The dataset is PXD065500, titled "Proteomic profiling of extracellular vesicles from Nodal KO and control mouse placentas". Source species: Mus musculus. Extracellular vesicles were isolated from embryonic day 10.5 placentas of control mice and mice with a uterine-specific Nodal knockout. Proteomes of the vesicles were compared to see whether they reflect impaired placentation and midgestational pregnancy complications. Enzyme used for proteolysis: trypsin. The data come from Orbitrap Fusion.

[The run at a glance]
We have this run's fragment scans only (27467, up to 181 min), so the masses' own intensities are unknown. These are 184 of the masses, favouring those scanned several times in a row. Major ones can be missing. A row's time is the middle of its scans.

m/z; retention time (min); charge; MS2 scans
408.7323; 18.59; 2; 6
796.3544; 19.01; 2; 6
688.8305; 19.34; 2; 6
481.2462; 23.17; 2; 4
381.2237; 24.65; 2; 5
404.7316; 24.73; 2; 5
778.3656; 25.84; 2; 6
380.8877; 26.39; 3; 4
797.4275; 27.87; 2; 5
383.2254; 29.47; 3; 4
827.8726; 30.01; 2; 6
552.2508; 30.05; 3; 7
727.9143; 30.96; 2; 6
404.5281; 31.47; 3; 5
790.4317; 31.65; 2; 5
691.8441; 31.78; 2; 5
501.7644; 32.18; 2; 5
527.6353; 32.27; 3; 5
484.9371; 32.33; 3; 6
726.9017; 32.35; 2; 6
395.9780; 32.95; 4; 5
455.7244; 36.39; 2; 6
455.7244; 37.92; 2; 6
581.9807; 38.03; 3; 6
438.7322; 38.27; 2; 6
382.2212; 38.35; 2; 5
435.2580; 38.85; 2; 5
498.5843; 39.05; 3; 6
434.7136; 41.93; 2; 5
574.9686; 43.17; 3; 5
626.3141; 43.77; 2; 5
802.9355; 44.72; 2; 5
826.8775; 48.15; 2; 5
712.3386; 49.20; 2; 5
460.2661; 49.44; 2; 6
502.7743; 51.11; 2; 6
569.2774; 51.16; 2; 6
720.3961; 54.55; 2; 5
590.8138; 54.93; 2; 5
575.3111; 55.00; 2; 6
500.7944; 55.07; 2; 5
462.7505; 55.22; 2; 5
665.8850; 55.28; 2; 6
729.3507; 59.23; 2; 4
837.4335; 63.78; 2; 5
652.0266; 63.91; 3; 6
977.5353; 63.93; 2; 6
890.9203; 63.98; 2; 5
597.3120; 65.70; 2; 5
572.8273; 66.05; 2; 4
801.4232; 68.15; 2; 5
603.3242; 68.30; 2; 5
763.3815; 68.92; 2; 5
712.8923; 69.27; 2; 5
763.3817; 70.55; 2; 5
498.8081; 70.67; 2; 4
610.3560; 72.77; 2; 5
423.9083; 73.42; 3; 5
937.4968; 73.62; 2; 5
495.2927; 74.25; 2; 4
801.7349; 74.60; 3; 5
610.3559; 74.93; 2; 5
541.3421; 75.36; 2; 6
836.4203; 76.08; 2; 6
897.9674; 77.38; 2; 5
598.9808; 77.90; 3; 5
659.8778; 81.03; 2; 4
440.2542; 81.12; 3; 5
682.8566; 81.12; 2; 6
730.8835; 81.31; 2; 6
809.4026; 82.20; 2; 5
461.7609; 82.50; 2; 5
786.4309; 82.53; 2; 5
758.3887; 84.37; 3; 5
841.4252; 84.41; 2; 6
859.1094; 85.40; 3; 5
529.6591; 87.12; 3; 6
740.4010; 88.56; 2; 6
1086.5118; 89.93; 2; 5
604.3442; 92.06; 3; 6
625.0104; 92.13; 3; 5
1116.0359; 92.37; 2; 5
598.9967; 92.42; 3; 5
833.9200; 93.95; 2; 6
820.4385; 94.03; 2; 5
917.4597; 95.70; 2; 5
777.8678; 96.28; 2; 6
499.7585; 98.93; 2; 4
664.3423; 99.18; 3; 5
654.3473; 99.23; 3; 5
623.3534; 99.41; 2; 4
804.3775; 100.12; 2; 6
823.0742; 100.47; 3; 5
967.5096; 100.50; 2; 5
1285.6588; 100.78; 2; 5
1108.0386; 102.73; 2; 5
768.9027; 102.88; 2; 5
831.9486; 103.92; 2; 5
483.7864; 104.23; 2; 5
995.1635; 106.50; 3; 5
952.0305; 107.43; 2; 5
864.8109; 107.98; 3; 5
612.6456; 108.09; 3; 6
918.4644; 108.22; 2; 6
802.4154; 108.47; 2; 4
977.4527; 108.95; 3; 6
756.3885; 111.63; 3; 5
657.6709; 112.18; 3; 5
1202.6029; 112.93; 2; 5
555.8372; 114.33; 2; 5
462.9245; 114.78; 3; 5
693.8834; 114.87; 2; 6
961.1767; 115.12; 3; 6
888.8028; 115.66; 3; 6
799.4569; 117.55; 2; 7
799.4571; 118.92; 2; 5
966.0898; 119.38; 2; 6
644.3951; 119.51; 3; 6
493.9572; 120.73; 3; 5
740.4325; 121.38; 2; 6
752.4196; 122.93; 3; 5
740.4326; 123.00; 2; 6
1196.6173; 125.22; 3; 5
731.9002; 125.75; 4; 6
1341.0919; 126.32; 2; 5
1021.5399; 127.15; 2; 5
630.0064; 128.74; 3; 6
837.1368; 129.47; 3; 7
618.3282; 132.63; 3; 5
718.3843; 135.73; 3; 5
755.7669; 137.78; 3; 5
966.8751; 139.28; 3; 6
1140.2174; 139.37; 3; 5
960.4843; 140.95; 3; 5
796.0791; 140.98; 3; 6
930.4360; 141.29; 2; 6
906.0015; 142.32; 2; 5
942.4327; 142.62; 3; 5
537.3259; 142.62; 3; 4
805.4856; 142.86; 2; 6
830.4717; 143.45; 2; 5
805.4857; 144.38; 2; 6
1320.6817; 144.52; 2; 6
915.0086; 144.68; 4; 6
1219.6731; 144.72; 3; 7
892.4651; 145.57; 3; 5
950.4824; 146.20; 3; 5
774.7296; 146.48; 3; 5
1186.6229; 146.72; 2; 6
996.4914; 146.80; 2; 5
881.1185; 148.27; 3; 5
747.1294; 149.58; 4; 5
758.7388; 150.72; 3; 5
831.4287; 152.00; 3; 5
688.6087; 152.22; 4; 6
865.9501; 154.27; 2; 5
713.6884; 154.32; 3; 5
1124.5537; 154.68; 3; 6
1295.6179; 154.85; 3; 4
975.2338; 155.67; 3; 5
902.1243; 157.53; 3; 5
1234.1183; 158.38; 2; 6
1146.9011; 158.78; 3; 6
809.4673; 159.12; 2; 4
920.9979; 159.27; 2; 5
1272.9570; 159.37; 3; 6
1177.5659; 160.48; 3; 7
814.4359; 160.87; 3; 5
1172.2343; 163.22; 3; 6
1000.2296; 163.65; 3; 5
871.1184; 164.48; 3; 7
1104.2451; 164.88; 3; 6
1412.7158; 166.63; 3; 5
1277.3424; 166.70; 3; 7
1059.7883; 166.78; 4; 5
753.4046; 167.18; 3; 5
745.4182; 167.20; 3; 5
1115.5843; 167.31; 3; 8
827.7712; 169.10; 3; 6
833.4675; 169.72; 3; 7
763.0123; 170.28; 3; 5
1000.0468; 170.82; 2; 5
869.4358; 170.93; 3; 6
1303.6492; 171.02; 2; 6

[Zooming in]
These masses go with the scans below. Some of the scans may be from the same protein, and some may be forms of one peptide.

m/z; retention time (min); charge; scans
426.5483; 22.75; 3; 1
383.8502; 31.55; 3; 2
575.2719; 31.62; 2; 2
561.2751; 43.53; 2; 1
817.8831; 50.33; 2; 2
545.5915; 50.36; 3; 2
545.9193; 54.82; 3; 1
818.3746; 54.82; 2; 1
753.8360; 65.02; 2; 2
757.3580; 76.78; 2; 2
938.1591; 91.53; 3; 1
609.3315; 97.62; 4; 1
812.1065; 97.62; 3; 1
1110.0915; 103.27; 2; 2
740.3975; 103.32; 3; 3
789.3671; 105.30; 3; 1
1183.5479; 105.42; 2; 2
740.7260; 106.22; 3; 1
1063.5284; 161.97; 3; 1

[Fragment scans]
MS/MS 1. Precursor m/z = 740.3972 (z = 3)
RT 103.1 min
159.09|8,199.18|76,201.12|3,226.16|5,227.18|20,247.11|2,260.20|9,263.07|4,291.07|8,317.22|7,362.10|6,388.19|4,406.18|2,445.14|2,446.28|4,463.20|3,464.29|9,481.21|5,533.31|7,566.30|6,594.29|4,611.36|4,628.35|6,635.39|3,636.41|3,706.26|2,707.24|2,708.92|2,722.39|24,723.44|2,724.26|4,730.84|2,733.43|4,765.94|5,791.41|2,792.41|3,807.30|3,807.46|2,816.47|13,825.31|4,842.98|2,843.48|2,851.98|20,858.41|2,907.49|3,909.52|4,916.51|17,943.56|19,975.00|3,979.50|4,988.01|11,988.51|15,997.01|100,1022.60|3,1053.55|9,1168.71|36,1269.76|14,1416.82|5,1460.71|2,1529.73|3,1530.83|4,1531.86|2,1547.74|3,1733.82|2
Annotated peaks:
* 260.20 = y2 +LK
* 446.28 = y3 +W
* 533.31 = y4 +S
* 733.43 = y6 +TV
* 943.56 = y8 +PI
* 1168.71 = y10 +PK
* 1269.76 = y11 +T
* 635.39 = y11++
* 1416.82 = y12 +F
* 708.92 = y12++
* 765.94 = y13++ +N
* 816.47 = y14++ +T
* 851.98 = y15++ +A
* 916.51 = y16++ +E
* 997.01 = y17++ +C[+58.0055]
* 1053.55 = y18++ +I
* 227.18 = b2 +LI
* 388.19 = b3 +C[+58.0055]
* 807.46 = y14-H2O++
* 842.98 = y15-H2O++
* 843.48 = y15-NH3++
* 988.01 = y17-H2O++
* 988.51 = y17-NH3++
* 199.18 = a2
* 201.12 = internal TV
* 226.16 = internal PK
* 263.07 = internal C[+58.0055]E-CO
* 291.07 = internal C[+58.0055]E
* 362.10 = internal C[+58.0055]EA
* 636.41 = internal PKPITV
* 159.09 = W immonium
Rank 1: LIC[+58.0055]EATNFTPKPITVSWLK (0.90)

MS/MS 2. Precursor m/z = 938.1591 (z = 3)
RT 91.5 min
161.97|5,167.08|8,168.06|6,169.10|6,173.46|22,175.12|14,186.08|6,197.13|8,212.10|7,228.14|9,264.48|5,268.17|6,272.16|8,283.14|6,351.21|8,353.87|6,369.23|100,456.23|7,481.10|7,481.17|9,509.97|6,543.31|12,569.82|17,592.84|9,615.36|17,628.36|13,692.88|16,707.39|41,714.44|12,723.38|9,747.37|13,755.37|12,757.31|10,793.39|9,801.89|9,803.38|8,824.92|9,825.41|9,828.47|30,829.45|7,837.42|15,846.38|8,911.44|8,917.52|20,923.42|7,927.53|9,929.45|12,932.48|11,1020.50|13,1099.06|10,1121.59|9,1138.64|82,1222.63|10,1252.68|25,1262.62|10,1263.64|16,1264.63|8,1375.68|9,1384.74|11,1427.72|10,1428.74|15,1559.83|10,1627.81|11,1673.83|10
Annotated peaks:
* 175.12 = y1 +R
* 369.23 = y3 +PP
* 615.36 = y5 +FV
* 714.44 = y6 +V
* 828.47 = y7 +N
* 927.53 = y8 +V
* 1138.64 = y10 +PN
* 569.82 = y10++
* 1252.68 = y11 +N
* 1673.83 = b15
* 837.42 = b15++
* 1099.06 = b20++
* 351.21 = y3-H2O
* 169.10 = internal PA
* 197.13 = internal VP
* 212.10 = internal NP
* 268.17 = internal PAV
Rank 1: NRDLHVPIPAVAEM(+15.99)NPNVNVFVPPR via the M+1 peak (0.45); else N(+0.98)RDLHVPIPAVAEM(+15.99)NPNVNVFVPPR (0.35); else another sequence or form (0.20)
A deamidated peptide is hard to tell from a heavier isotope of the unmodified one.

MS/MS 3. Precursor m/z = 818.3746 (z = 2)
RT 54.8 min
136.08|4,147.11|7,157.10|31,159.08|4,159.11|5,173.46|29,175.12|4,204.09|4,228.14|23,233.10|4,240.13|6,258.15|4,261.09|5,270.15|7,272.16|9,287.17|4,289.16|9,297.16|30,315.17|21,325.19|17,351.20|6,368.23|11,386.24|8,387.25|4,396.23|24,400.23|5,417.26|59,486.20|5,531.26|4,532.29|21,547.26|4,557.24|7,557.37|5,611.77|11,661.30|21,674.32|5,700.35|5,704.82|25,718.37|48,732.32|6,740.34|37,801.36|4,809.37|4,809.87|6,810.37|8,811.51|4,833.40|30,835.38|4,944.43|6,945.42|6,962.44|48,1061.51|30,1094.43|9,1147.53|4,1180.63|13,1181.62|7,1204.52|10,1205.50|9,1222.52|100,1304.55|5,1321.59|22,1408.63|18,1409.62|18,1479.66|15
Annotated peaks:
* 147.11 = y1 +K
* 417.26 = y3 +NR
* 532.29 = y4 +N[+0.9840]
* 718.37 = y5 +W
* 833.40 = y6 +D
* 962.44 = y7 +E
* 1061.51 = y8 +V
* 531.26 = y8++
* 1222.52 = y9 +C[+58.0055]
* 611.77 = y9++
* 1321.59 = y10 +V
* 661.30 = y10++
* 1408.63 = y11 +S
* 704.82 = y11++
* 1479.66 = y12 +A
* 740.34 = y12++
* 157.10 = b2 +GV
* 228.14 = b3 +A
* 315.17 = b4 +S
* 674.32 = b7 +VC[+58.0055]V
* 400.23 = y3-NH3
* 944.43 = y7-H2O
* 945.42 = y7-NH3
* 1204.52 = y9-H2O
* 1205.50 = y9-NH3
* 1304.55 = y10-NH3
* 297.16 = b4-H2O
* 396.23 = b5-H2O
* 557.24 = b6-H2O
* 287.17 = a4
* 809.37 = parent-H2O++
* 809.87 = parent-NH3++
* 159.08 = internal AS
* 233.10 = internal VC[+58.0055]-CO
* 240.13 = internal VAS-H2O
* 258.15 = internal VAS
* 261.09 = internal VC[+58.0055]
* 810.37 = parent-NH3++ isotope
* 1409.62 = y11 isotope
Rank 1: GVASVC[+58.0055]VEDWN[+0.9840]NRK (0.90)

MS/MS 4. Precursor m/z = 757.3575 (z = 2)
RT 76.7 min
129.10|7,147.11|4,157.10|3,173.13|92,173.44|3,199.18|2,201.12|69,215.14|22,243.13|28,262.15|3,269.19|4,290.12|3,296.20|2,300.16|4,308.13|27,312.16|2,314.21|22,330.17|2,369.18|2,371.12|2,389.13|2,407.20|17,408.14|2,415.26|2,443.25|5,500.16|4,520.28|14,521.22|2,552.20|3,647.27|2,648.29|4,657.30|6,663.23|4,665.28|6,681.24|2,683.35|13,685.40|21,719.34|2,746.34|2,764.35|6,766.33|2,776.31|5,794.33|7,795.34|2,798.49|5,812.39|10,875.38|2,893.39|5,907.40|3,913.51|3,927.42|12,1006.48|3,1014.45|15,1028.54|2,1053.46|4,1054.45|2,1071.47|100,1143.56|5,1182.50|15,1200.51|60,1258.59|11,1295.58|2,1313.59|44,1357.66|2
Annotated peaks:
* 147.11 = y1 +K
* 308.13 = y2 +C[+58.0055]
* 407.20 = y3 +V
* 520.28 = y4 +L
* 683.35 = y5 +Y
* 812.39 = y6 +E
* 927.42 = y7 +D
* 1014.45 = y8 +S
* 1071.47 = y9 +G
* 1200.51 = y10 +E
* 1313.59 = y11 +L
* 657.30 = y11++
* 201.12 = b2 +SI
* 314.21 = b3 +L
* 443.25 = b4 +E
* 129.10 = y1-H2O
* 290.12 = y2-H2O
* 1053.46 = y9-H2O
* 1054.45 = y9-NH3
* 1182.50 = y10-H2O
* 1295.58 = y11-H2O
* 648.29 = y11-H2O++
* 296.20 = b3-H2O
* 173.13 = a2
* 415.26 = a4
* 215.14 = internal LE-CO
* 243.13 = internal LE
* 300.16 = internal LEG
* 389.13 = internal EGSD
* 408.14 = internal DEY
* 521.22 = internal DEYL
Rank 1: SILEGSDEYLVC[+58.0055]K (0.90)

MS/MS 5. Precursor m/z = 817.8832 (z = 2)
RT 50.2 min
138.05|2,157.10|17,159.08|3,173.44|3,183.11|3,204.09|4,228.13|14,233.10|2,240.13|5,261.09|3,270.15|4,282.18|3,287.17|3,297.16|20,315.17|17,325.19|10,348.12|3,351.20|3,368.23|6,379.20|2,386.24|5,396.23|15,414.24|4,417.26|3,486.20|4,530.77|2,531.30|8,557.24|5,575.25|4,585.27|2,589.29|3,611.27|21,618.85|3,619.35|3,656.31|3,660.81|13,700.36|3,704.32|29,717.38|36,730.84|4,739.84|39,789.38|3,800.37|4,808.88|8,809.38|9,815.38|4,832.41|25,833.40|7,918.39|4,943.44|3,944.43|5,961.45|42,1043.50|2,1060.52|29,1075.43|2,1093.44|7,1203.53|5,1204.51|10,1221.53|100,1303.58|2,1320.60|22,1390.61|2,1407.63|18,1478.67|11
Relative to scan 3, the neutral mass is about 0.98 Da lighter. Shared peaks include scan 3's b2, b3, b4 and y3. Shifted by that mass: that scan's y4 to 531.30, y5 to 717.38, y6 to 832.41, y7 to 961.45, y8 to 1060.52.
Annotated peaks:
* 417.26 = y3 +NRK
* 531.30 = y4 +N
* 717.38 = y5 +W
* 832.41 = y6 +D
* 961.45 = y7 +E
* 1060.52 = y8 +V
* 530.77 = y8++
* 1221.53 = y9 +C[+58.0055]
* 611.27 = y9++
* 1320.60 = y10 +V
* 660.81 = y10++
* 1407.63 = y11 +S
* 704.32 = y11++
* 1478.67 = y12 +A
* 739.84 = y12++
* 789.38 = y13++ +V
* 157.10 = b2 +GV
* 228.13 = b3 +A
* 315.17 = b4 +S
* 414.24 = b5 +V
* 575.25 = b6 +C[+58.0055]
* 918.39 = b9 +VED
* 700.36 = y5-NH3
* 815.38 = y6-NH3
* 943.44 = y7-H2O
* 944.43 = y7-NH3
* 1043.50 = y8-NH3
* 1203.53 = y9-H2O
* 1204.51 = y9-NH3
* 1303.58 = y10-NH3
* 1390.61 = y11-NH3
* 730.84 = y12-H2O++
* 297.16 = b4-H2O
* 396.23 = b5-H2O
* 557.24 = b6-H2O
* 656.31 = b7-H2O
* 287.17 = a4
* 386.24 = a5
* 808.88 = parent-H2O++
* 809.38 = parent-NH3++
* 159.08 = internal AS
* 233.10 = internal VC[+58.0055]-CO
* 261.09 = internal VC[+58.0055]
* 348.12 = internal SVC[+58.0055]
Rank 1: GVASVC[+58.0055]VEDWNNRK (0.90)

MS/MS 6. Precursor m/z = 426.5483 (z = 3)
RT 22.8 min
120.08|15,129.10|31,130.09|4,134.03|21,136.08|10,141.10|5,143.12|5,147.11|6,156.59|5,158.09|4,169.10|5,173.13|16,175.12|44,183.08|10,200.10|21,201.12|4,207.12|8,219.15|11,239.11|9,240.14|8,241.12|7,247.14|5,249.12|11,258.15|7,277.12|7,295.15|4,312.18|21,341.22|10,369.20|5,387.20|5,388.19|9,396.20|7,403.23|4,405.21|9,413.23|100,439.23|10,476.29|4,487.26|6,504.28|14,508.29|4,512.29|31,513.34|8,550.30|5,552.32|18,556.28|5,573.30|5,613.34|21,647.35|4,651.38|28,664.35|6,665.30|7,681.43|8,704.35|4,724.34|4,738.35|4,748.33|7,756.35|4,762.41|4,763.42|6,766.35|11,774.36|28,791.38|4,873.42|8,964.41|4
Annotated peaks:
* 175.12 = y1 +R
* 312.18 = y2 +H
* 156.59 = y2++
* 413.23 = y3 +T
* 207.12 = y3++
* 512.29 = y4 +V
* 613.34 = y5 +T
* 774.36 = y6 +C[+58.0055]
* 873.42 = y7 +V
* 258.15 = b2 +KE
* 405.21 = b3 +F
* 504.28 = b4 +V
* 665.30 = b5 +C[+58.0055]
* 766.35 = b6 +T
* 158.09 = y1-NH3
* 295.15 = y2-NH3
* 396.20 = y3-NH3
* 756.35 = y6-H2O
* 240.14 = b2-H2O
* 241.12 = b2-NH3
* 387.20 = b3-H2O
* 388.19 = b3-NH3
* 487.26 = b4-NH3
* 748.33 = b6-H2O
* 476.29 = a4
* 738.35 = a6
* 173.13 = internal TV-CO
* 201.12 = internal TV
* 219.15 = internal FV-CO
* 239.11 = internal TH
* 247.14 = internal FV
* 249.12 = internal EF-CO
* 277.12 = internal EF
* 439.23 = internal TVTH
* 120.08 = F immonium
Rank 1: KEFVC[+58.0055]TVTHR (0.90)

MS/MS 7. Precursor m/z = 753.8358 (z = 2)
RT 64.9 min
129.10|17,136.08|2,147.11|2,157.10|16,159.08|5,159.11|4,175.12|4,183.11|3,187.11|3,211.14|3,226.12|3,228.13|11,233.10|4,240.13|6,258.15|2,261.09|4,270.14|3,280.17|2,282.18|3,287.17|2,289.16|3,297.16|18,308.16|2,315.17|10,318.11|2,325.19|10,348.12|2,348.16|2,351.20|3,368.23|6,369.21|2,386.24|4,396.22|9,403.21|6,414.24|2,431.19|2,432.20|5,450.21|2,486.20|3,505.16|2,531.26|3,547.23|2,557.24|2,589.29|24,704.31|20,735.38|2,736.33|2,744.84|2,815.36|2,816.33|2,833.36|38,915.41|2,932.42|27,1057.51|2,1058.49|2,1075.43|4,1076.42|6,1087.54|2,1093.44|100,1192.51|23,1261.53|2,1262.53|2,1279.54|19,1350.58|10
Compared with scan 5, the neutral mass is about 128.09 Da lighter. The peaks in common include that scan's b2, b3, b4 and b5. Shifted by that mass: that scan's y3 to 289.16 (y2 here), y4 to 403.21 (y3 here), y5 to 589.29 (y4 here), y6 to 704.31 (y5 here), y7 to 833.36 (y6 here).
Annotated peaks:
* 175.12 = y1 +R
* 289.16 = y2 +N
* 403.21 = y3 +N
* 589.29 = y4 +W
* 704.31 = y5 +D
* 833.36 = y6 +E
* 932.42 = y7 +V
* 1093.44 = y8 +C[+58.0055]
* 1192.51 = y9 +V
* 1279.54 = y10 +S
* 1350.58 = y11 +A
* 157.10 = b2 +GV
* 228.13 = b3 +A
* 315.17 = b4 +S
* 414.24 = b5 +V
* 816.33 = y6-NH3
* 1075.43 = y8-H2O
* 1076.42 = y8-NH3
* 1261.53 = y10-H2O
* 297.16 = b4-H2O
* 396.22 = b5-H2O
* 557.24 = b6-H2O
* 129.10 = a2
* 287.17 = a4
* 386.24 = a5
* 744.84 = parent-H2O++
* 159.08 = internal AS
* 159.11 = internal SV-CO
* 187.11 = internal SV
* 233.10 = internal VC[+58.0055]-CO
* 240.13 = internal VAS-H2O
* 258.15 = internal VAS
* 261.09 = internal VC[+58.0055]
* 348.12 = internal SVC[+58.0055]
* 505.16 = internal C[+58.0055]VED
* 1262.53 = y10-H2O isotope
Rank 1: GVASVC[+58.0055]VEDWNNR (0.90)

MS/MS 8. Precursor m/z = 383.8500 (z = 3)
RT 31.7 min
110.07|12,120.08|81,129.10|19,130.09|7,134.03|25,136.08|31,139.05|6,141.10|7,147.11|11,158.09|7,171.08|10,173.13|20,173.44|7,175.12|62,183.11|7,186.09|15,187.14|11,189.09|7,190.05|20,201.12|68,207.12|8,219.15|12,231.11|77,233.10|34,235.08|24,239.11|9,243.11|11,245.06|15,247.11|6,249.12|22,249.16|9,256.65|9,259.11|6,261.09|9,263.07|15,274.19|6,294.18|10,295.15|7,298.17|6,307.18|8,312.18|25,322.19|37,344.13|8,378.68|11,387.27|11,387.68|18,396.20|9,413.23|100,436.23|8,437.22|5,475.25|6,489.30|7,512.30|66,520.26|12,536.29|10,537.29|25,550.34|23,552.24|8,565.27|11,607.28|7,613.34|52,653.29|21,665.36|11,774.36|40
Compared with scan 6, this peptide measures about 128.09 Da lighter. The peaks in common include that scan's y1, y2, y3, y3++, y4, y5 and y6.
Annotated peaks:
* 175.12 = y1 +R
* 312.18 = y2 +H
* 413.23 = y3 +T
* 207.12 = y3++
* 512.30 = y4 +V
* 256.65 = y4++
* 613.34 = y5 +T
* 307.18 = y5++
* 774.36 = y6 +C[+58.0055]
* 387.68 = y6++
* 437.22 = y7++ +V
* 158.09 = y1-NH3
* 295.15 = y2-NH3
* 396.20 = y3-NH3
* 298.17 = y5-H2O++
* 378.68 = y6-H2O++
* 259.11 = b2-H2O
* 249.12 = a2
* 173.13 = internal TV-CO
* 183.11 = internal TV-H2O
* 201.12 = internal TV
* 233.10 = internal VC[+58.0055]-CO
* 235.08 = internal C[+58.0055]T-CO
* 239.11 = internal TH
* 245.06 = internal C[+58.0055]T-H2O
* 261.09 = internal VC[+58.0055]
* 263.07 = internal C[+58.0055]T
* 110.07 = H immonium
* 120.08 = F immonium
Rank 1: EFVC[+58.0055]TVTHR (0.90)

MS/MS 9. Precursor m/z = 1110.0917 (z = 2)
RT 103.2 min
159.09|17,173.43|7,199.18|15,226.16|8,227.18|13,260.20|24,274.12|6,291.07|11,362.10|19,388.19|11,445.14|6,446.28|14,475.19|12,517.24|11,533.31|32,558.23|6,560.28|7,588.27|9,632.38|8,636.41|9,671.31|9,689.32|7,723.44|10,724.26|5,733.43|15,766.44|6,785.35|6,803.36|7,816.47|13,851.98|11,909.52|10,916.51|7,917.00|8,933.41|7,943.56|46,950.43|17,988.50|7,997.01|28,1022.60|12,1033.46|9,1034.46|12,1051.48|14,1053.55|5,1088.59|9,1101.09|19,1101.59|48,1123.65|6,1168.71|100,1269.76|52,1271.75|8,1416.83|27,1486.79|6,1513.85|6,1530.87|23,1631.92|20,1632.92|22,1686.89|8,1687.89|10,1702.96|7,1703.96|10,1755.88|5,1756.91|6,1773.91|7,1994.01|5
The same neutral mass as scan 1, at another charge and at about the same time. Shared peaks include that scan's y10, y11, y12, y14++, y15++, y16++, y17++ and y18++.
Annotated peaks:
* 260.20 = y2 +LK
* 446.28 = y3 +W
* 533.31 = y4 +S
* 632.38 = y5 +V
* 733.43 = y6 +T
* 943.56 = y8 +PI
* 1168.71 = y10 +PK
* 1269.76 = y11 +T
* 1416.83 = y12 +F
* 1530.87 = y13 +N
* 1631.92 = y14 +T
* 816.47 = y14++
* 1702.96 = y15 +A
* 851.98 = y15++
* 916.51 = y16++ +E
* 997.01 = y17++ +C[+58.0055]
* 1053.55 = y18++ +I
* 227.18 = b2 +LI
* 388.19 = b3 +C[+58.0055]
* 517.24 = b4 +E
* 588.27 = b5 +A
* 689.32 = b6 +T
* 803.36 = b7 +N
* 950.43 = b8 +F
* 1051.48 = b9 +T
* 1686.89 = b15
* 1773.91 = b16 +S
* 1513.85 = y13-NH3
* 988.50 = y17-NH3++
* 671.31 = b6-H2O
* 785.35 = b7-H2O
* 933.41 = b8-NH3
* 1033.46 = b9-H2O
* 1034.46 = b9-NH3
* 199.18 = a2
* 560.28 = a5
* 1101.09 = parent-H2O++
* 1101.59 = parent-NH3++
* 226.16 = internal PK
* 274.12 = internal SW
* 291.07 = internal C[+58.0055]E
* 362.10 = internal C[+58.0055]EA
* 475.19 = internal IC[+58.0055]EA
* 636.41 = internal PKPITV
* 159.09 = W immonium
* 917.00 = y16++ isotope
* 1632.92 = y14 isotope
* 1687.89 = b15 isotope
* 1703.96 = y15 isotope
Rank 1: LIC[+58.0055]EATNFTPKPITVSWLK (0.90)

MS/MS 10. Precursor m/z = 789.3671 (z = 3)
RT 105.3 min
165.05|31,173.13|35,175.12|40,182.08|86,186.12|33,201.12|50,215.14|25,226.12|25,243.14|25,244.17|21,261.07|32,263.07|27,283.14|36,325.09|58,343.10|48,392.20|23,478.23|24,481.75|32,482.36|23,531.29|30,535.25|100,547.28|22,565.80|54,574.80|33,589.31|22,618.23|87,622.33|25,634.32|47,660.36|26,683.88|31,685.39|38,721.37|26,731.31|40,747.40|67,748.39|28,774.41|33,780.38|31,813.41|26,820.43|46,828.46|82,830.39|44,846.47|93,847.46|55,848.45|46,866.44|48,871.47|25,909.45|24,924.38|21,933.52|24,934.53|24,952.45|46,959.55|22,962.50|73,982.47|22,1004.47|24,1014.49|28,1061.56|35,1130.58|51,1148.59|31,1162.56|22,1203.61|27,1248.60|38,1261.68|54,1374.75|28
Annotated peaks:
* 182.08 = y1 +Y
* 343.10 = y2 +C[+58.0055]
* 685.39 = b7
* 848.45 = b8 +Y
* 962.50 = b9 +N
* 481.75 = b9++
* 1061.56 = b10 +V
* 531.29 = b10++
* 1148.59 = b11 +S
* 574.80 = b11++
* 1261.68 = b12 +L
* 1374.75 = b13 +I
* 325.09 = y2-H2O
* 1130.58 = b11-H2O
* 565.80 = b11-H2O++
* 622.33 = b12-H2O++
Rank 1: STGKPTLYNVSLIMSDTGGTC[+58.0055]Y (0.90)

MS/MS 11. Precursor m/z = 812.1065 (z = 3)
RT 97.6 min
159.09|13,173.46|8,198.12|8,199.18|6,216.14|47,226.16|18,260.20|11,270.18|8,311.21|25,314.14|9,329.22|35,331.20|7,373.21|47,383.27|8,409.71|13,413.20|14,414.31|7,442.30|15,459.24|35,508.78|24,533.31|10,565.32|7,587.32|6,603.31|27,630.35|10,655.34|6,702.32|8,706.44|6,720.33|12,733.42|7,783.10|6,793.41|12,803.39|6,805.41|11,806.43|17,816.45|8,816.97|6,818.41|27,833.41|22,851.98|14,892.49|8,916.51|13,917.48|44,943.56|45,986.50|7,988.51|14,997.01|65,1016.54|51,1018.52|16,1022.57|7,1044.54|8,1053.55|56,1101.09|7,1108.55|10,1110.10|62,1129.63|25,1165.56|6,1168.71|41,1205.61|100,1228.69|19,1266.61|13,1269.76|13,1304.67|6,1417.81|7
Relative to scan 1, this peptide measures about 215.13 Da heavier. Shared peaks include scan 1's y6, y8, y10, y11, y15++, y16++, y17++ and y18++. Moved by the same mass: scan 1's b2 to 442.30 (b4 here).
Annotated peaks:
* 260.20 = y2 +LK
* 533.31 = y4 +SW
* 733.42 = y6 +TV
* 943.56 = y8 +PI
* 1168.71 = y10 +PK
* 1269.76 = y11 +T
* 851.98 = y15++
* 916.51 = y16++ +E
* 997.01 = y17++ +C[+58.0055]
* 1053.55 = y18++ +I
* 1110.10 = y19++ +L
* 783.10 = y20+++ +K
* 216.14 = b2 +SK
* 329.22 = b3 +L
* 442.30 = b4 +I
* 1165.56 = b10
* 1266.61 = b11 +T
* 1044.54 = y18-H2O++
* 1101.09 = y19-H2O++
* 198.12 = b2-H2O
* 311.21 = b3-H2O
* 414.31 = a4
* 806.43 = parent-NH3+++
* 226.16 = internal PK
* 159.09 = W immonium
Rank 1: SKLIC[+58.0055]EATNFTPKPITVSWLK (0.90)

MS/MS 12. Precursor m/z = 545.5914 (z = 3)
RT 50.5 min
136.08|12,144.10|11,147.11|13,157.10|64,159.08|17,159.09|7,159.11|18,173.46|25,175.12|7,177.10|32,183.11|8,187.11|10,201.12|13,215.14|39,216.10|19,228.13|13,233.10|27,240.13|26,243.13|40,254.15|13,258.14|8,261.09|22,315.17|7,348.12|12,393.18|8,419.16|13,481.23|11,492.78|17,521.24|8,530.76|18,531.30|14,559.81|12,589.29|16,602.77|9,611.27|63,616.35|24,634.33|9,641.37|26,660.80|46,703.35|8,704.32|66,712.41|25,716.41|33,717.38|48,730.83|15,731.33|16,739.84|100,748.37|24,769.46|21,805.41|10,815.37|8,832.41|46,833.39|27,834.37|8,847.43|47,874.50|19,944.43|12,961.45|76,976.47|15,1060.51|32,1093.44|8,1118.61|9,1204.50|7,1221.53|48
The same neutral mass as scan 5, in a different charge state and at about the same time. Shared peaks include that scan's y7, y8, y8++, y9, y9++, y10++, y11++ and y12++.
Annotated peaks:
* 147.11 = y1 +K
* 531.30 = y4 +NNR
* 717.38 = y5 +W
* 832.41 = y6 +D
* 961.45 = y7 +E
* 481.23 = y7++
* 1060.51 = y8 +V
* 530.76 = y8++
* 1221.53 = y9 +C[+58.0055]
* 611.27 = y9++
* 660.80 = y10++ +V
* 704.32 = y11++ +S
* 739.84 = y12++ +A
* 157.10 = b2 +GV
* 228.13 = b3 +A
* 315.17 = b4 +S
* 944.43 = y7-NH3
* 1204.50 = y9-NH3
* 730.83 = y12-H2O++
* 731.33 = y12-NH3++
* 159.08 = internal AS
* 159.11 = internal SV-CO
* 187.11 = internal SV
* 233.10 = internal VC[+58.0055]-CO
* 240.13 = internal VAS-H2O
* 258.14 = internal VAS
* 261.09 = internal VC[+58.0055]
* 348.12 = internal SVC[+58.0055]
* 419.16 = internal ASVC[+58.0055]
* 159.09 = W immonium
Rank 1: GVASVC[+58.0055]VEDWNNRK (0.90)

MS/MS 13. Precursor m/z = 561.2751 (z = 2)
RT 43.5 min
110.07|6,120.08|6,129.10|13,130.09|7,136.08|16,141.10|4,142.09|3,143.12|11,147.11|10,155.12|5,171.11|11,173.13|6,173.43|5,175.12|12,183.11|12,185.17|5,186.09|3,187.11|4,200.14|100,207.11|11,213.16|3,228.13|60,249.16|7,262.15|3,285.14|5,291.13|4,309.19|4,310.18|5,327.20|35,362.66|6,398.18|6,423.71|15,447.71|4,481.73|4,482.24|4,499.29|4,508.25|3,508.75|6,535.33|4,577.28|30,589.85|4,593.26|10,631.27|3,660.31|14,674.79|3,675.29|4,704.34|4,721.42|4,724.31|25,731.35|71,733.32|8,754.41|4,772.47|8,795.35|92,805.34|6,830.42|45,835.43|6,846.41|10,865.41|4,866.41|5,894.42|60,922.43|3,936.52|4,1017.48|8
Annotated peaks:
* 175.12 = y1 +R
* 577.28 = y5
* 724.31 = y6 +M[+15.9949]
* 362.66 = y6++
* 795.35 = y7 +A
* 398.18 = y7++
* 894.42 = y8 +V
* 447.71 = y8++
* 228.13 = b2 +NL
* 327.20 = b3 +V
* 660.31 = y6-CH4SO
* 731.35 = y7-CH4SO
* 830.42 = y8-CH4SO
* 309.19 = b3-H2O
* 310.18 = b3-NH3
* 200.14 = a2
* 143.12 = internal VA-CO
* 171.11 = internal VA
* 185.17 = internal LV-CO
* 213.16 = internal LV
Rank 1: NLVAM[+15.9949]GC[+58.0055]LAR (0.90)

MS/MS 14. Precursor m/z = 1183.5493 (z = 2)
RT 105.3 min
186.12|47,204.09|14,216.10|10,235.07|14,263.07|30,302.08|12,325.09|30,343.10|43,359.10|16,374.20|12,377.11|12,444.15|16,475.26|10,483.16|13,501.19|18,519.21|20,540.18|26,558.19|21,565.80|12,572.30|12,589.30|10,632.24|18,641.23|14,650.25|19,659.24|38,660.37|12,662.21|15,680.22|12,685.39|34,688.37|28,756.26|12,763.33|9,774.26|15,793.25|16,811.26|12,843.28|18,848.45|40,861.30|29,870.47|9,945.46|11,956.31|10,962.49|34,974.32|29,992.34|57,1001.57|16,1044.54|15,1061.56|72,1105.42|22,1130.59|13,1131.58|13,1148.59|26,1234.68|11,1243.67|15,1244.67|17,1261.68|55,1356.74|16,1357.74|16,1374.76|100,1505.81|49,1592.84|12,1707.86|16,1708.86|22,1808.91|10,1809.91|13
The same neutral mass as scan 10, in a different charge state and at about the same time. Shared peaks include that scan's b7, b8, b9, b10, b11, b12, b13 and y2.
Annotated peaks:
* 343.10 = y2 +C[+58.0055]Y
* 444.15 = y3 +T
* 558.19 = y5 +GG
* 659.24 = y6 +T
* 774.26 = y7 +D
* 861.30 = y8 +S
* 992.34 = y9 +M
* 1105.42 = y10 +I
* 374.20 = b4
* 572.30 = b6 +PT
* 685.39 = b7 +L
* 848.45 = b8 +Y
* 962.49 = b9 +N
* 1061.56 = b10 +V
* 1148.59 = b11 +S
* 1261.68 = b12 +L
* 1374.76 = b13 +I
* 1505.81 = b14 +M
* 1592.84 = b15 +S
* 1707.86 = b16 +D
* 1808.91 = b17 +T
* 325.09 = y2-H2O
* 540.18 = y5-H2O
* 641.23 = y6-H2O
* 756.26 = y7-H2O
* 843.28 = y8-H2O
* 974.32 = y9-H2O
* 1044.54 = b10-NH3
* 1130.59 = b11-H2O
* 1131.58 = b11-NH3
* 565.80 = b11-H2O++
* 1243.67 = b12-H2O
* 1244.67 = b12-NH3
* 1356.74 = b13-H2O
* 1357.74 = b13-NH3
* 186.12 = internal GK
* 216.10 = internal TGG
* 235.07 = internal TC[+58.0055]-CO
* 263.07 = internal TC[+58.0055]
* 377.11 = internal GGTC[+58.0055]
* 475.26 = internal PTLY
* 589.30 = internal PTLYN
* 688.37 = internal PTLYNV
* 1708.86 = b16 isotope
* 1809.91 = b17 isotope
Rank 1: STGKPTLYNVSLIMSDTGGTC[+58.0055]Y (0.90)

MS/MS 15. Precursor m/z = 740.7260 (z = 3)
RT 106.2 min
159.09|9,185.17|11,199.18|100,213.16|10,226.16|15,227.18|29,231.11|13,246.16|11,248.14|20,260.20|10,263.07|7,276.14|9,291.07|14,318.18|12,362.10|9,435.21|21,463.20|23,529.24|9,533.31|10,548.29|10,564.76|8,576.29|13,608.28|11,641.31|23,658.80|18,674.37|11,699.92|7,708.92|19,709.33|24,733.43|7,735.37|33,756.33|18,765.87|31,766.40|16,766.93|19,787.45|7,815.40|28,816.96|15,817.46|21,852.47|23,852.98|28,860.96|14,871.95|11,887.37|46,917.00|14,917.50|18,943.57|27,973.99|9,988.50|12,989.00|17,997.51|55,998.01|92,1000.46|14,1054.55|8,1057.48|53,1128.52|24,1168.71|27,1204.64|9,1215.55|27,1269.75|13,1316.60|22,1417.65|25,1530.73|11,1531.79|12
Against scan 1, this peptide measures about 0.99 Da heavier. Recurring here: scan 1's b2, y2, y4, y6, y8, y10 and y12++. Shifted by that mass, divided by the ion's charge: scan 1's y14++ to 816.96, y15++ to 852.47, y16++ to 917.00, y17++ to 997.51.
Annotated peaks:
* 260.20 = y2 +LK
* 533.31 = y4 +SW
* 733.43 = y6 +TV
* 943.57 = y8 +PI
* 1168.71 = y10 +PK
* 708.92 = y12++ +FT
* 816.96 = y14++ +TN[+0.9840]
* 852.47 = y15++ +A
* 917.00 = y16++ +E
* 997.51 = y17++ +C[+58.0055]
* 227.18 = b2 +LI
* 699.92 = y12-H2O++
* 988.50 = y17-H2O++
* 735.37 = b13-H2O++
* 199.18 = a2
* 362.10 = internal C[+58.0055]EA
* 159.09 = W immonium
* 817.46 = y14++ isotope
* 852.98 = y15++ isotope
* 917.50 = y16++ isotope
* 989.00 = y17-H2O++ isotope
* 998.01 = y17++ isotope
Rank 1: LIC[+58.0055]EATN[+0.9840]FTPKPITVSWLK (0.90)

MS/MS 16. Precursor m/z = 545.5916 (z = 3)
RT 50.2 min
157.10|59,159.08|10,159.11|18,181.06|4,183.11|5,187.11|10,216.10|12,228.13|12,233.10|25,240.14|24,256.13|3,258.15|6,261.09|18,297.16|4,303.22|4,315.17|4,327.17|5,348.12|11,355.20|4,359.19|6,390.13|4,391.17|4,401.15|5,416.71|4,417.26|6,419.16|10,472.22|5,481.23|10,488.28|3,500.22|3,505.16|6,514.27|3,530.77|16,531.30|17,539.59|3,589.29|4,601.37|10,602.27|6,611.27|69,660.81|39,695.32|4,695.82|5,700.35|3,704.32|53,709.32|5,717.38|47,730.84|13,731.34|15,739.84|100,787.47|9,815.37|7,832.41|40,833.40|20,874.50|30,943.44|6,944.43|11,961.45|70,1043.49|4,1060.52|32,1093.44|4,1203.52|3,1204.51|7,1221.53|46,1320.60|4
Same precursor as scan 12 and at about the same time. The peaks in common include that scan's y7++, y8, y8++, y9, y9++, y10++, y11++ and y12++.
Annotated peaks:
* 303.22 = y2 +RK
* 417.26 = y3 +N
* 531.30 = y4 +N
* 717.38 = y5 +W
* 359.19 = y5++
* 832.41 = y6 +D
* 416.71 = y6++
* 961.45 = y7 +E
* 481.23 = y7++
* 1060.52 = y8 +V
* 530.77 = y8++
* 1221.53 = y9 +C[+58.0055]
* 611.27 = y9++
* 1320.60 = y10 +V
* 660.81 = y10++
* 704.32 = y11++ +S
* 739.84 = y12++ +A
* 157.10 = b2 +GV
* 228.13 = b3 +A
* 315.17 = b4 +S
* 514.27 = y4-NH3
* 815.37 = y6-NH3
* 943.44 = y7-H2O
* 944.43 = y7-NH3
* 472.22 = y7-H2O++
* 1043.49 = y8-NH3
* 1203.52 = y9-H2O
* 1204.51 = y9-NH3
* 602.27 = y9-H2O++
* 695.32 = y11-H2O++
* 695.82 = y11-NH3++
* 730.84 = y12-H2O++
* 297.16 = b4-H2O
* 539.59 = parent-H2O+++
* 159.08 = internal AS
* 159.11 = internal SV-CO
* 187.11 = internal SV
* 233.10 = internal VC[+58.0055]-CO
* 240.14 = internal VAS-H2O
* 258.15 = internal VAS
* 261.09 = internal VC[+58.0055]
* 348.12 = internal SVC[+58.0055]
* 390.13 = internal C[+58.0055]VE
* 419.16 = internal ASVC[+58.0055]
* 505.16 = internal C[+58.0055]VED
* 731.34 = y12-H2O++ isotope
* 833.40 = y6 isotope
Rank 1: GVASVC[+58.0055]VEDWNNRK (0.90)

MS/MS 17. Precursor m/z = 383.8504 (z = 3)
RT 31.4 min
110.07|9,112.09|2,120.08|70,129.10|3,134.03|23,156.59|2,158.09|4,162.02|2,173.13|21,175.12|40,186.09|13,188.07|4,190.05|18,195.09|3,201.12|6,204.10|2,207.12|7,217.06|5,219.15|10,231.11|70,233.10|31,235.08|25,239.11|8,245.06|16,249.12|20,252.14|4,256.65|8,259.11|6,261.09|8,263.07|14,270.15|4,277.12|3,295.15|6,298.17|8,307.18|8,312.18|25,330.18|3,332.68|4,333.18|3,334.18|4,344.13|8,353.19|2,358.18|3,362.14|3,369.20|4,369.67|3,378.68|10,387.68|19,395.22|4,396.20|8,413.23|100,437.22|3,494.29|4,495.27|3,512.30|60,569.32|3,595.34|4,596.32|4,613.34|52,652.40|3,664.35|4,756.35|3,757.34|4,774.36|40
The same precursor as scan 8 and at about the same time. Shared peaks include scan 8's y3++, y4, y4++, y5, y5++, y6, y6++ and y7++.
Annotated peaks:
* 175.12 = y1 +R
* 312.18 = y2 +H
* 156.59 = y2++
* 413.23 = y3 +T
* 207.12 = y3++
* 512.30 = y4 +V
* 256.65 = y4++
* 613.34 = y5 +T
* 307.18 = y5++
* 774.36 = y6 +C[+58.0055]
* 387.68 = y6++
* 437.22 = y7++ +V
* 277.12 = b2 +EF
* 158.09 = y1-NH3
* 295.15 = y2-NH3
* 395.22 = y3-H2O
* 396.20 = y3-NH3
* 494.29 = y4-H2O
* 495.27 = y4-NH3
* 595.34 = y5-H2O
* 596.32 = y5-NH3
* 298.17 = y5-H2O++
* 756.35 = y6-H2O
* 757.34 = y6-NH3
* 378.68 = y6-H2O++
* 259.11 = b2-H2O
* 358.18 = b3-H2O
* 249.12 = a2
* 173.13 = internal TV-CO
* 201.12 = internal TV
* 233.10 = internal VC[+58.0055]-CO
* 235.08 = internal C[+58.0055]T-CO
* 239.11 = internal TH
* 245.06 = internal C[+58.0055]T-H2O
* 261.09 = internal VC[+58.0055]
* 263.07 = internal C[+58.0055]T
* 344.13 = internal VC[+58.0055]T-H2O
* 362.14 = internal VC[+58.0055]T
* 110.07 = H immonium
* 112.09 = R-NH3 immonium
* 120.08 = F immonium
Rank 1: EFVC[+58.0055]TVTHR (0.90)

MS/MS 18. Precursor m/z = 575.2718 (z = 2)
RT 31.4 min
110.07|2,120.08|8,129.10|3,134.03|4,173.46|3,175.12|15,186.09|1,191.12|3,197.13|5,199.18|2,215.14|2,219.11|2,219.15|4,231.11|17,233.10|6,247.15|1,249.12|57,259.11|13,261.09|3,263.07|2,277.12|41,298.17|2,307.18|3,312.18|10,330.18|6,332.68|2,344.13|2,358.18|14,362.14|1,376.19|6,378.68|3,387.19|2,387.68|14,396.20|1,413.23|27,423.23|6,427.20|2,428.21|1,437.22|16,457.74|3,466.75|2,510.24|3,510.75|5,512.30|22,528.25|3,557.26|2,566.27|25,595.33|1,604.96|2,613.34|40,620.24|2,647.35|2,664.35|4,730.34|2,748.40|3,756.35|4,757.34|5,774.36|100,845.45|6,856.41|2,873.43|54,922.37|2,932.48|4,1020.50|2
Same neutral mass as scan 17, in a different charge state and at about the same time. Shared peaks include that scan's y2, y3, y4, y5, y5++, y6, y6++ and y7++.
Annotated peaks:
* 175.12 = y1 +R
* 312.18 = y2 +H
* 413.23 = y3 +T
* 512.30 = y4 +V
* 613.34 = y5 +T
* 307.18 = y5++
* 774.36 = y6 +C[+58.0055]
* 387.68 = y6++
* 873.43 = y7 +V
* 437.22 = y7++
* 1020.50 = y8 +F
* 510.75 = y8++
* 277.12 = b2 +EF
* 376.19 = b3 +V
* 396.20 = y3-NH3
* 595.33 = y5-H2O
* 298.17 = y5-H2O++
* 756.35 = y6-H2O
* 757.34 = y6-NH3
* 378.68 = y6-H2O++
* 856.41 = y7-NH3
* 428.21 = y7-H2O++
* 259.11 = b2-H2O
* 358.18 = b3-H2O
* 620.24 = b5-H2O
* 249.12 = a2
* 566.27 = parent-H2O++
* 219.15 = internal FV-CO
* 233.10 = internal VC[+58.0055]-CO
* 247.15 = internal FV
* 261.09 = internal VC[+58.0055]
* 263.07 = internal C[+58.0055]T
* 344.13 = internal VC[+58.0055]T-H2O
* 362.14 = internal VC[+58.0055]T
* 110.07 = H immonium
* 120.08 = F immonium
Rank 1: EFVC[+58.0055]TVTHR (0.90)
Probable second peptide in the scan: AFSPTTVNTGR (2+, m/z 575.80): b2 219.11, y6 647.35, y7 748.40, y8 845.45, y9 932.48

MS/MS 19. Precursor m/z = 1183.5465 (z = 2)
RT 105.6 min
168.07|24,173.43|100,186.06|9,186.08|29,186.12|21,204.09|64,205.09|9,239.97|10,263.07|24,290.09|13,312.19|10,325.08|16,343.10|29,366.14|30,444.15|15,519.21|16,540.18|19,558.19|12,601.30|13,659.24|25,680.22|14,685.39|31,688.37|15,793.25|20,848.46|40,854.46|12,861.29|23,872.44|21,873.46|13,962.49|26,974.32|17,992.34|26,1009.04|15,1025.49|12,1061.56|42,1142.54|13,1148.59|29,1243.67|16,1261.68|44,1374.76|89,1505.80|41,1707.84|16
Same neutral mass as scan 10, in a different charge state and at about the same time. Recurring here: scan 10's b7, b8, b9, b10, b11, b12, b13 and y2.
Annotated peaks:
* 343.10 = y2 +C[+58.0055]Y
* 444.15 = y3 +T
* 558.19 = y5 +GG
* 659.24 = y6 +T
* 861.29 = y8 +SD
* 992.34 = y9 +M
* 685.39 = b7
* 848.46 = b8 +Y
* 962.49 = b9 +N
* 1061.56 = b10 +V
* 1148.59 = b11 +S
* 1261.68 = b12 +L
* 1374.76 = b13 +I
* 1505.80 = b14 +M
* 1707.84 = b16 +SD
* 854.46 = b16++
* 325.08 = y2-H2O
* 540.18 = y5-H2O
* 974.32 = y9-H2O
* 1243.67 = b12-H2O
* 186.12 = internal GK
* 263.07 = internal TC[+58.0055]
* 312.19 = internal PTL
* 688.37 = internal PTLYNV
Rank 1: STGKPTLYNVSLIMSDTGGTC[+58.0055]Y (0.90)

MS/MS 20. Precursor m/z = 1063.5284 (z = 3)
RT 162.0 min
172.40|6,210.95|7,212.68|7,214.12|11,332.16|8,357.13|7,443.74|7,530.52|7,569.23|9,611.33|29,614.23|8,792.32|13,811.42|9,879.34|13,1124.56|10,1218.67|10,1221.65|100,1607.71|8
Annotated peaks:
* 1221.65 = y11
* 611.33 = y11++
* 214.12 = b2 +NV
* 792.32 = b8
* 332.16 = internal PSF
Rank 1: NVSSTC[+58.0055]AASPSTDILTFTIPPSFADIFLSK (0.60); else another sequence or form (0.40)

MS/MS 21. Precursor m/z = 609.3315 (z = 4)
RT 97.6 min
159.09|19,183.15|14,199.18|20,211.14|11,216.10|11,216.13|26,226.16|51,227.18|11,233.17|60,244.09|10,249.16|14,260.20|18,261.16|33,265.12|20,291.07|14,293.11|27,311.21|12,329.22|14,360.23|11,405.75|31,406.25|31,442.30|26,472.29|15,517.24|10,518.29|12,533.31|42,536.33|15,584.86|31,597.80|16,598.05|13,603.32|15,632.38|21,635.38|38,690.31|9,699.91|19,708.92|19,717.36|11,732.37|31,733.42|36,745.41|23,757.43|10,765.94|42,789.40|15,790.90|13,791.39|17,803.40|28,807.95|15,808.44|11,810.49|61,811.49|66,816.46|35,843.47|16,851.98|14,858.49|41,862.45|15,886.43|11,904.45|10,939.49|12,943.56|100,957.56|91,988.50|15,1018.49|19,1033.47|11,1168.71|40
The same neutral mass as scan 11, in a different charge state and at about the same time. Shared peaks include that scan's b3, b4, y2, y4, y6, y8, y10 and y15++.
Annotated peaks:
* 260.20 = y2 +LK
* 533.31 = y4 +SW
* 632.38 = y5 +V
* 733.42 = y6 +T
* 943.56 = y8 +PI
* 472.29 = y8++
* 536.33 = y9++ +K
* 1168.71 = y10 +P
* 584.86 = y10++
* 635.38 = y11++ +T
* 708.92 = y12++ +F
* 765.94 = y13++ +N
* 816.46 = y14++ +T
* 851.98 = y15++ +A
* 216.13 = b2 +SK
* 329.22 = b3 +L
* 442.30 = b4 +I
* 603.32 = b5 +C[+58.0055]
* 732.37 = b6 +E
* 803.40 = b7 +A
* 904.45 = b8 +T
* 1018.49 = b9 +N
* 699.91 = y12-H2O++
* 757.43 = y13-NH3++
* 807.95 = y14-NH3++
* 843.47 = y15-NH3++
* 988.50 = y17-NH3++
* 311.21 = b3-H2O
* 886.43 = b8-H2O
* 183.15 = internal PI-CO
* 199.18 = internal LI-CO
* 211.14 = internal PI
* 216.10 = internal TN
* 226.16 = internal PK
* 227.18 = internal LI
* 291.07 = internal C[+58.0055]E
* 517.24 = internal LIC[+58.0055]E
* 159.09 = W immonium
* 808.44 = y14-NH3++ isotope
Rank 1: SKLIC[+58.0055]EATNFTPKPITVSWLK (0.90)

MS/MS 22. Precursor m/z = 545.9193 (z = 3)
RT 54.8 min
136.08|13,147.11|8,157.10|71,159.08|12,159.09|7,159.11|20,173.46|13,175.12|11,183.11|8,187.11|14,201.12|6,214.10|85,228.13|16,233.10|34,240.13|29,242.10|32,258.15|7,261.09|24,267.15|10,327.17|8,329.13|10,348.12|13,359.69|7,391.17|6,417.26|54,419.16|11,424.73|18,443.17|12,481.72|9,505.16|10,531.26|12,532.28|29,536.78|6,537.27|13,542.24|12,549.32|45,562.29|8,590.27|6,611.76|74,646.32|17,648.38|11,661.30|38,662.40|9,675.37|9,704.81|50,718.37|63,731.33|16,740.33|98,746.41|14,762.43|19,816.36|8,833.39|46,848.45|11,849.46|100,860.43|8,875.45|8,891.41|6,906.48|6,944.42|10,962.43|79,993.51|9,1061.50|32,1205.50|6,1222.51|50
Same neutral mass as scan 3, in a different charge state and at about the same time. Shared peaks include that scan's y7, y8, y8++, y9, y9++, y10++, y11++ and y12++.
Annotated peaks:
* 147.11 = y1 +K
* 417.26 = y3 +NR
* 532.28 = y4 +N[+0.9840]
* 718.37 = y5 +W
* 359.69 = y5++
* 833.39 = y6 +D
* 962.43 = y7 +E
* 481.72 = y7++
* 1061.50 = y8 +V
* 531.26 = y8++
* 1222.51 = y9 +C[+58.0055]
* 611.76 = y9++
* 661.30 = y10++ +V
* 704.81 = y11++ +S
* 740.33 = y12++ +A
* 157.10 = b2 +GV
* 228.13 = b3 +A
* 816.36 = y6-NH3
* 944.42 = y7-H2O
* 1205.50 = y9-NH3
* 731.33 = y12-H2O++
* 159.08 = internal AS
* 159.11 = internal SV-CO
* 187.11 = internal SV
* 233.10 = internal VC[+58.0055]-CO
* 240.13 = internal VAS-H2O
* 258.15 = internal VAS
* 261.09 = internal VC[+58.0055]
* 348.12 = internal SVC[+58.0055]
* 419.16 = internal ASVC[+58.0055]
* 505.16 = internal C[+58.0055]VED
* 159.09 = W immonium
Rank 1: GVASVC[+58.0055]VEDWN[+0.9840]NRK (0.90)

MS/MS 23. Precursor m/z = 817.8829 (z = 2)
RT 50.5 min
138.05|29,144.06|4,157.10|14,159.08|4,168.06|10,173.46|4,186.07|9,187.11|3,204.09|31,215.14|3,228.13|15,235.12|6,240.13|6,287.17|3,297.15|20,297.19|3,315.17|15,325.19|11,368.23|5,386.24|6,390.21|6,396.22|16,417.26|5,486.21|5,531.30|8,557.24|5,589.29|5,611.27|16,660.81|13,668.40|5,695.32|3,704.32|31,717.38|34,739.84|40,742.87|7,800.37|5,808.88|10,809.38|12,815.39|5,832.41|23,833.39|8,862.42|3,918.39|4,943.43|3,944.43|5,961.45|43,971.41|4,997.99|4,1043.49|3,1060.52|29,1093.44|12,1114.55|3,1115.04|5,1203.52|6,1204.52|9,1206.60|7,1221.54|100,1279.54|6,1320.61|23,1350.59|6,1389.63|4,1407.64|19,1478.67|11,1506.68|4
The same precursor as scan 5 and at about the same time. The peaks in common include that scan's y9, y9++, y10, y10++, y11, y11++, y12 and y12++.
Annotated peaks:
* 417.26 = y3 +NRK
* 531.30 = y4 +N
* 717.38 = y5 +W
* 832.41 = y6 +D
* 961.45 = y7 +E
* 1060.52 = y8 +V
* 1221.54 = y9 +C[+58.0055]
* 611.27 = y9++
* 1320.61 = y10 +V
* 660.81 = y10++
* 1407.64 = y11 +S
* 704.32 = y11++
* 1478.67 = y12 +A
* 739.84 = y12++
* 157.10 = b2 +GV
* 228.13 = b3 +A
* 315.17 = b4 +S
* 918.39 = b9
* 815.39 = y6-NH3
* 943.43 = y7-H2O
* 944.43 = y7-NH3
* 1043.49 = y8-NH3
* 1203.52 = y9-H2O
* 1204.52 = y9-NH3
* 1389.63 = y11-H2O
* 695.32 = y11-H2O++
* 297.15 = b4-H2O
* 396.22 = b5-H2O
* 557.24 = b6-H2O
* 287.17 = a4
* 808.88 = parent-H2O++
* 809.38 = parent-NH3++
* 159.08 = internal AS
* 187.11 = internal SV
Rank 1: GVASVC[+58.0055]VEDWNNRK (0.90)

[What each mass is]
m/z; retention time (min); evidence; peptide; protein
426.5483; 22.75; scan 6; KEFVC[+58.0055]TVTHR; Ighm
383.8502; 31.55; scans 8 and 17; EFVC[+58.0055]TVTHR; Ighm
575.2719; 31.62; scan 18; EFVC[+58.0055]TVTHR; Ighm
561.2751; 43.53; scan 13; NLVAM[+15.9949]GC[+58.0055]LAR; Ighm
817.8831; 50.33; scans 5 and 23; GVASVC[+58.0055]VEDWNNRK; Ighm
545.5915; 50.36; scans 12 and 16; GVASVC[+58.0055]VEDWNNRK; Ighm
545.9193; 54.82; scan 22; GVASVC[+58.0055]VEDWN[+0.9840]NRK; Ighm
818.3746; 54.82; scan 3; GVASVC[+58.0055]VEDWN[+0.9840]NRK; Ighm
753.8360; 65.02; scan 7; GVASVC[+58.0055]VEDWNNR; Ighm
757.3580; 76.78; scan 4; SILEGSDEYLVC[+58.0055]K; Ighm
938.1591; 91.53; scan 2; NRDLHVPIPAVAEM(+15.99)NPNVNVFVPPR via the M+1 peak (only a guess); Ighm, if the peptide is right
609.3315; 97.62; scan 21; SKLIC[+58.0055]EATNFTPKPITVSWLK; Ighm
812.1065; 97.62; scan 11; SKLIC[+58.0055]EATNFTPKPITVSWLK; Ighm
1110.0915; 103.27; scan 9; LIC[+58.0055]EATNFTPKPITVSWLK; Ighm
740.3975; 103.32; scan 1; LIC[+58.0055]EATNFTPKPITVSWLK; Ighm
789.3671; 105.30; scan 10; STGKPTLYNVSLIMSDTGGTC[+58.0055]Y; Ighm
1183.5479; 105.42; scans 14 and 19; STGKPTLYNVSLIMSDTGGTC[+58.0055]Y; Ighm
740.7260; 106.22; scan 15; LIC[+58.0055]EATN[+0.9840]FTPKPITVSWLK; Ighm
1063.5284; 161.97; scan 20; NVSSTC[+58.0055]AASPSTDILTFTIPPSFADIFLSK (uncertain); Ighm, if the peptide is right

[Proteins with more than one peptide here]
- Scans 1, 3, 4, 5, 6, 7, 8, 9, 10, 11, 12, 13, 14, 15, 16, 17, 18, 19, 21, 22 and 23: 9 peptides of Immunoglobulin heavy constant mu (Ighm, P01872). These scans cover residues 21-30, 77-89, 131-151, 287-309 and 433-454 of its 454 residues. Scans 2 and 20 may belong here too.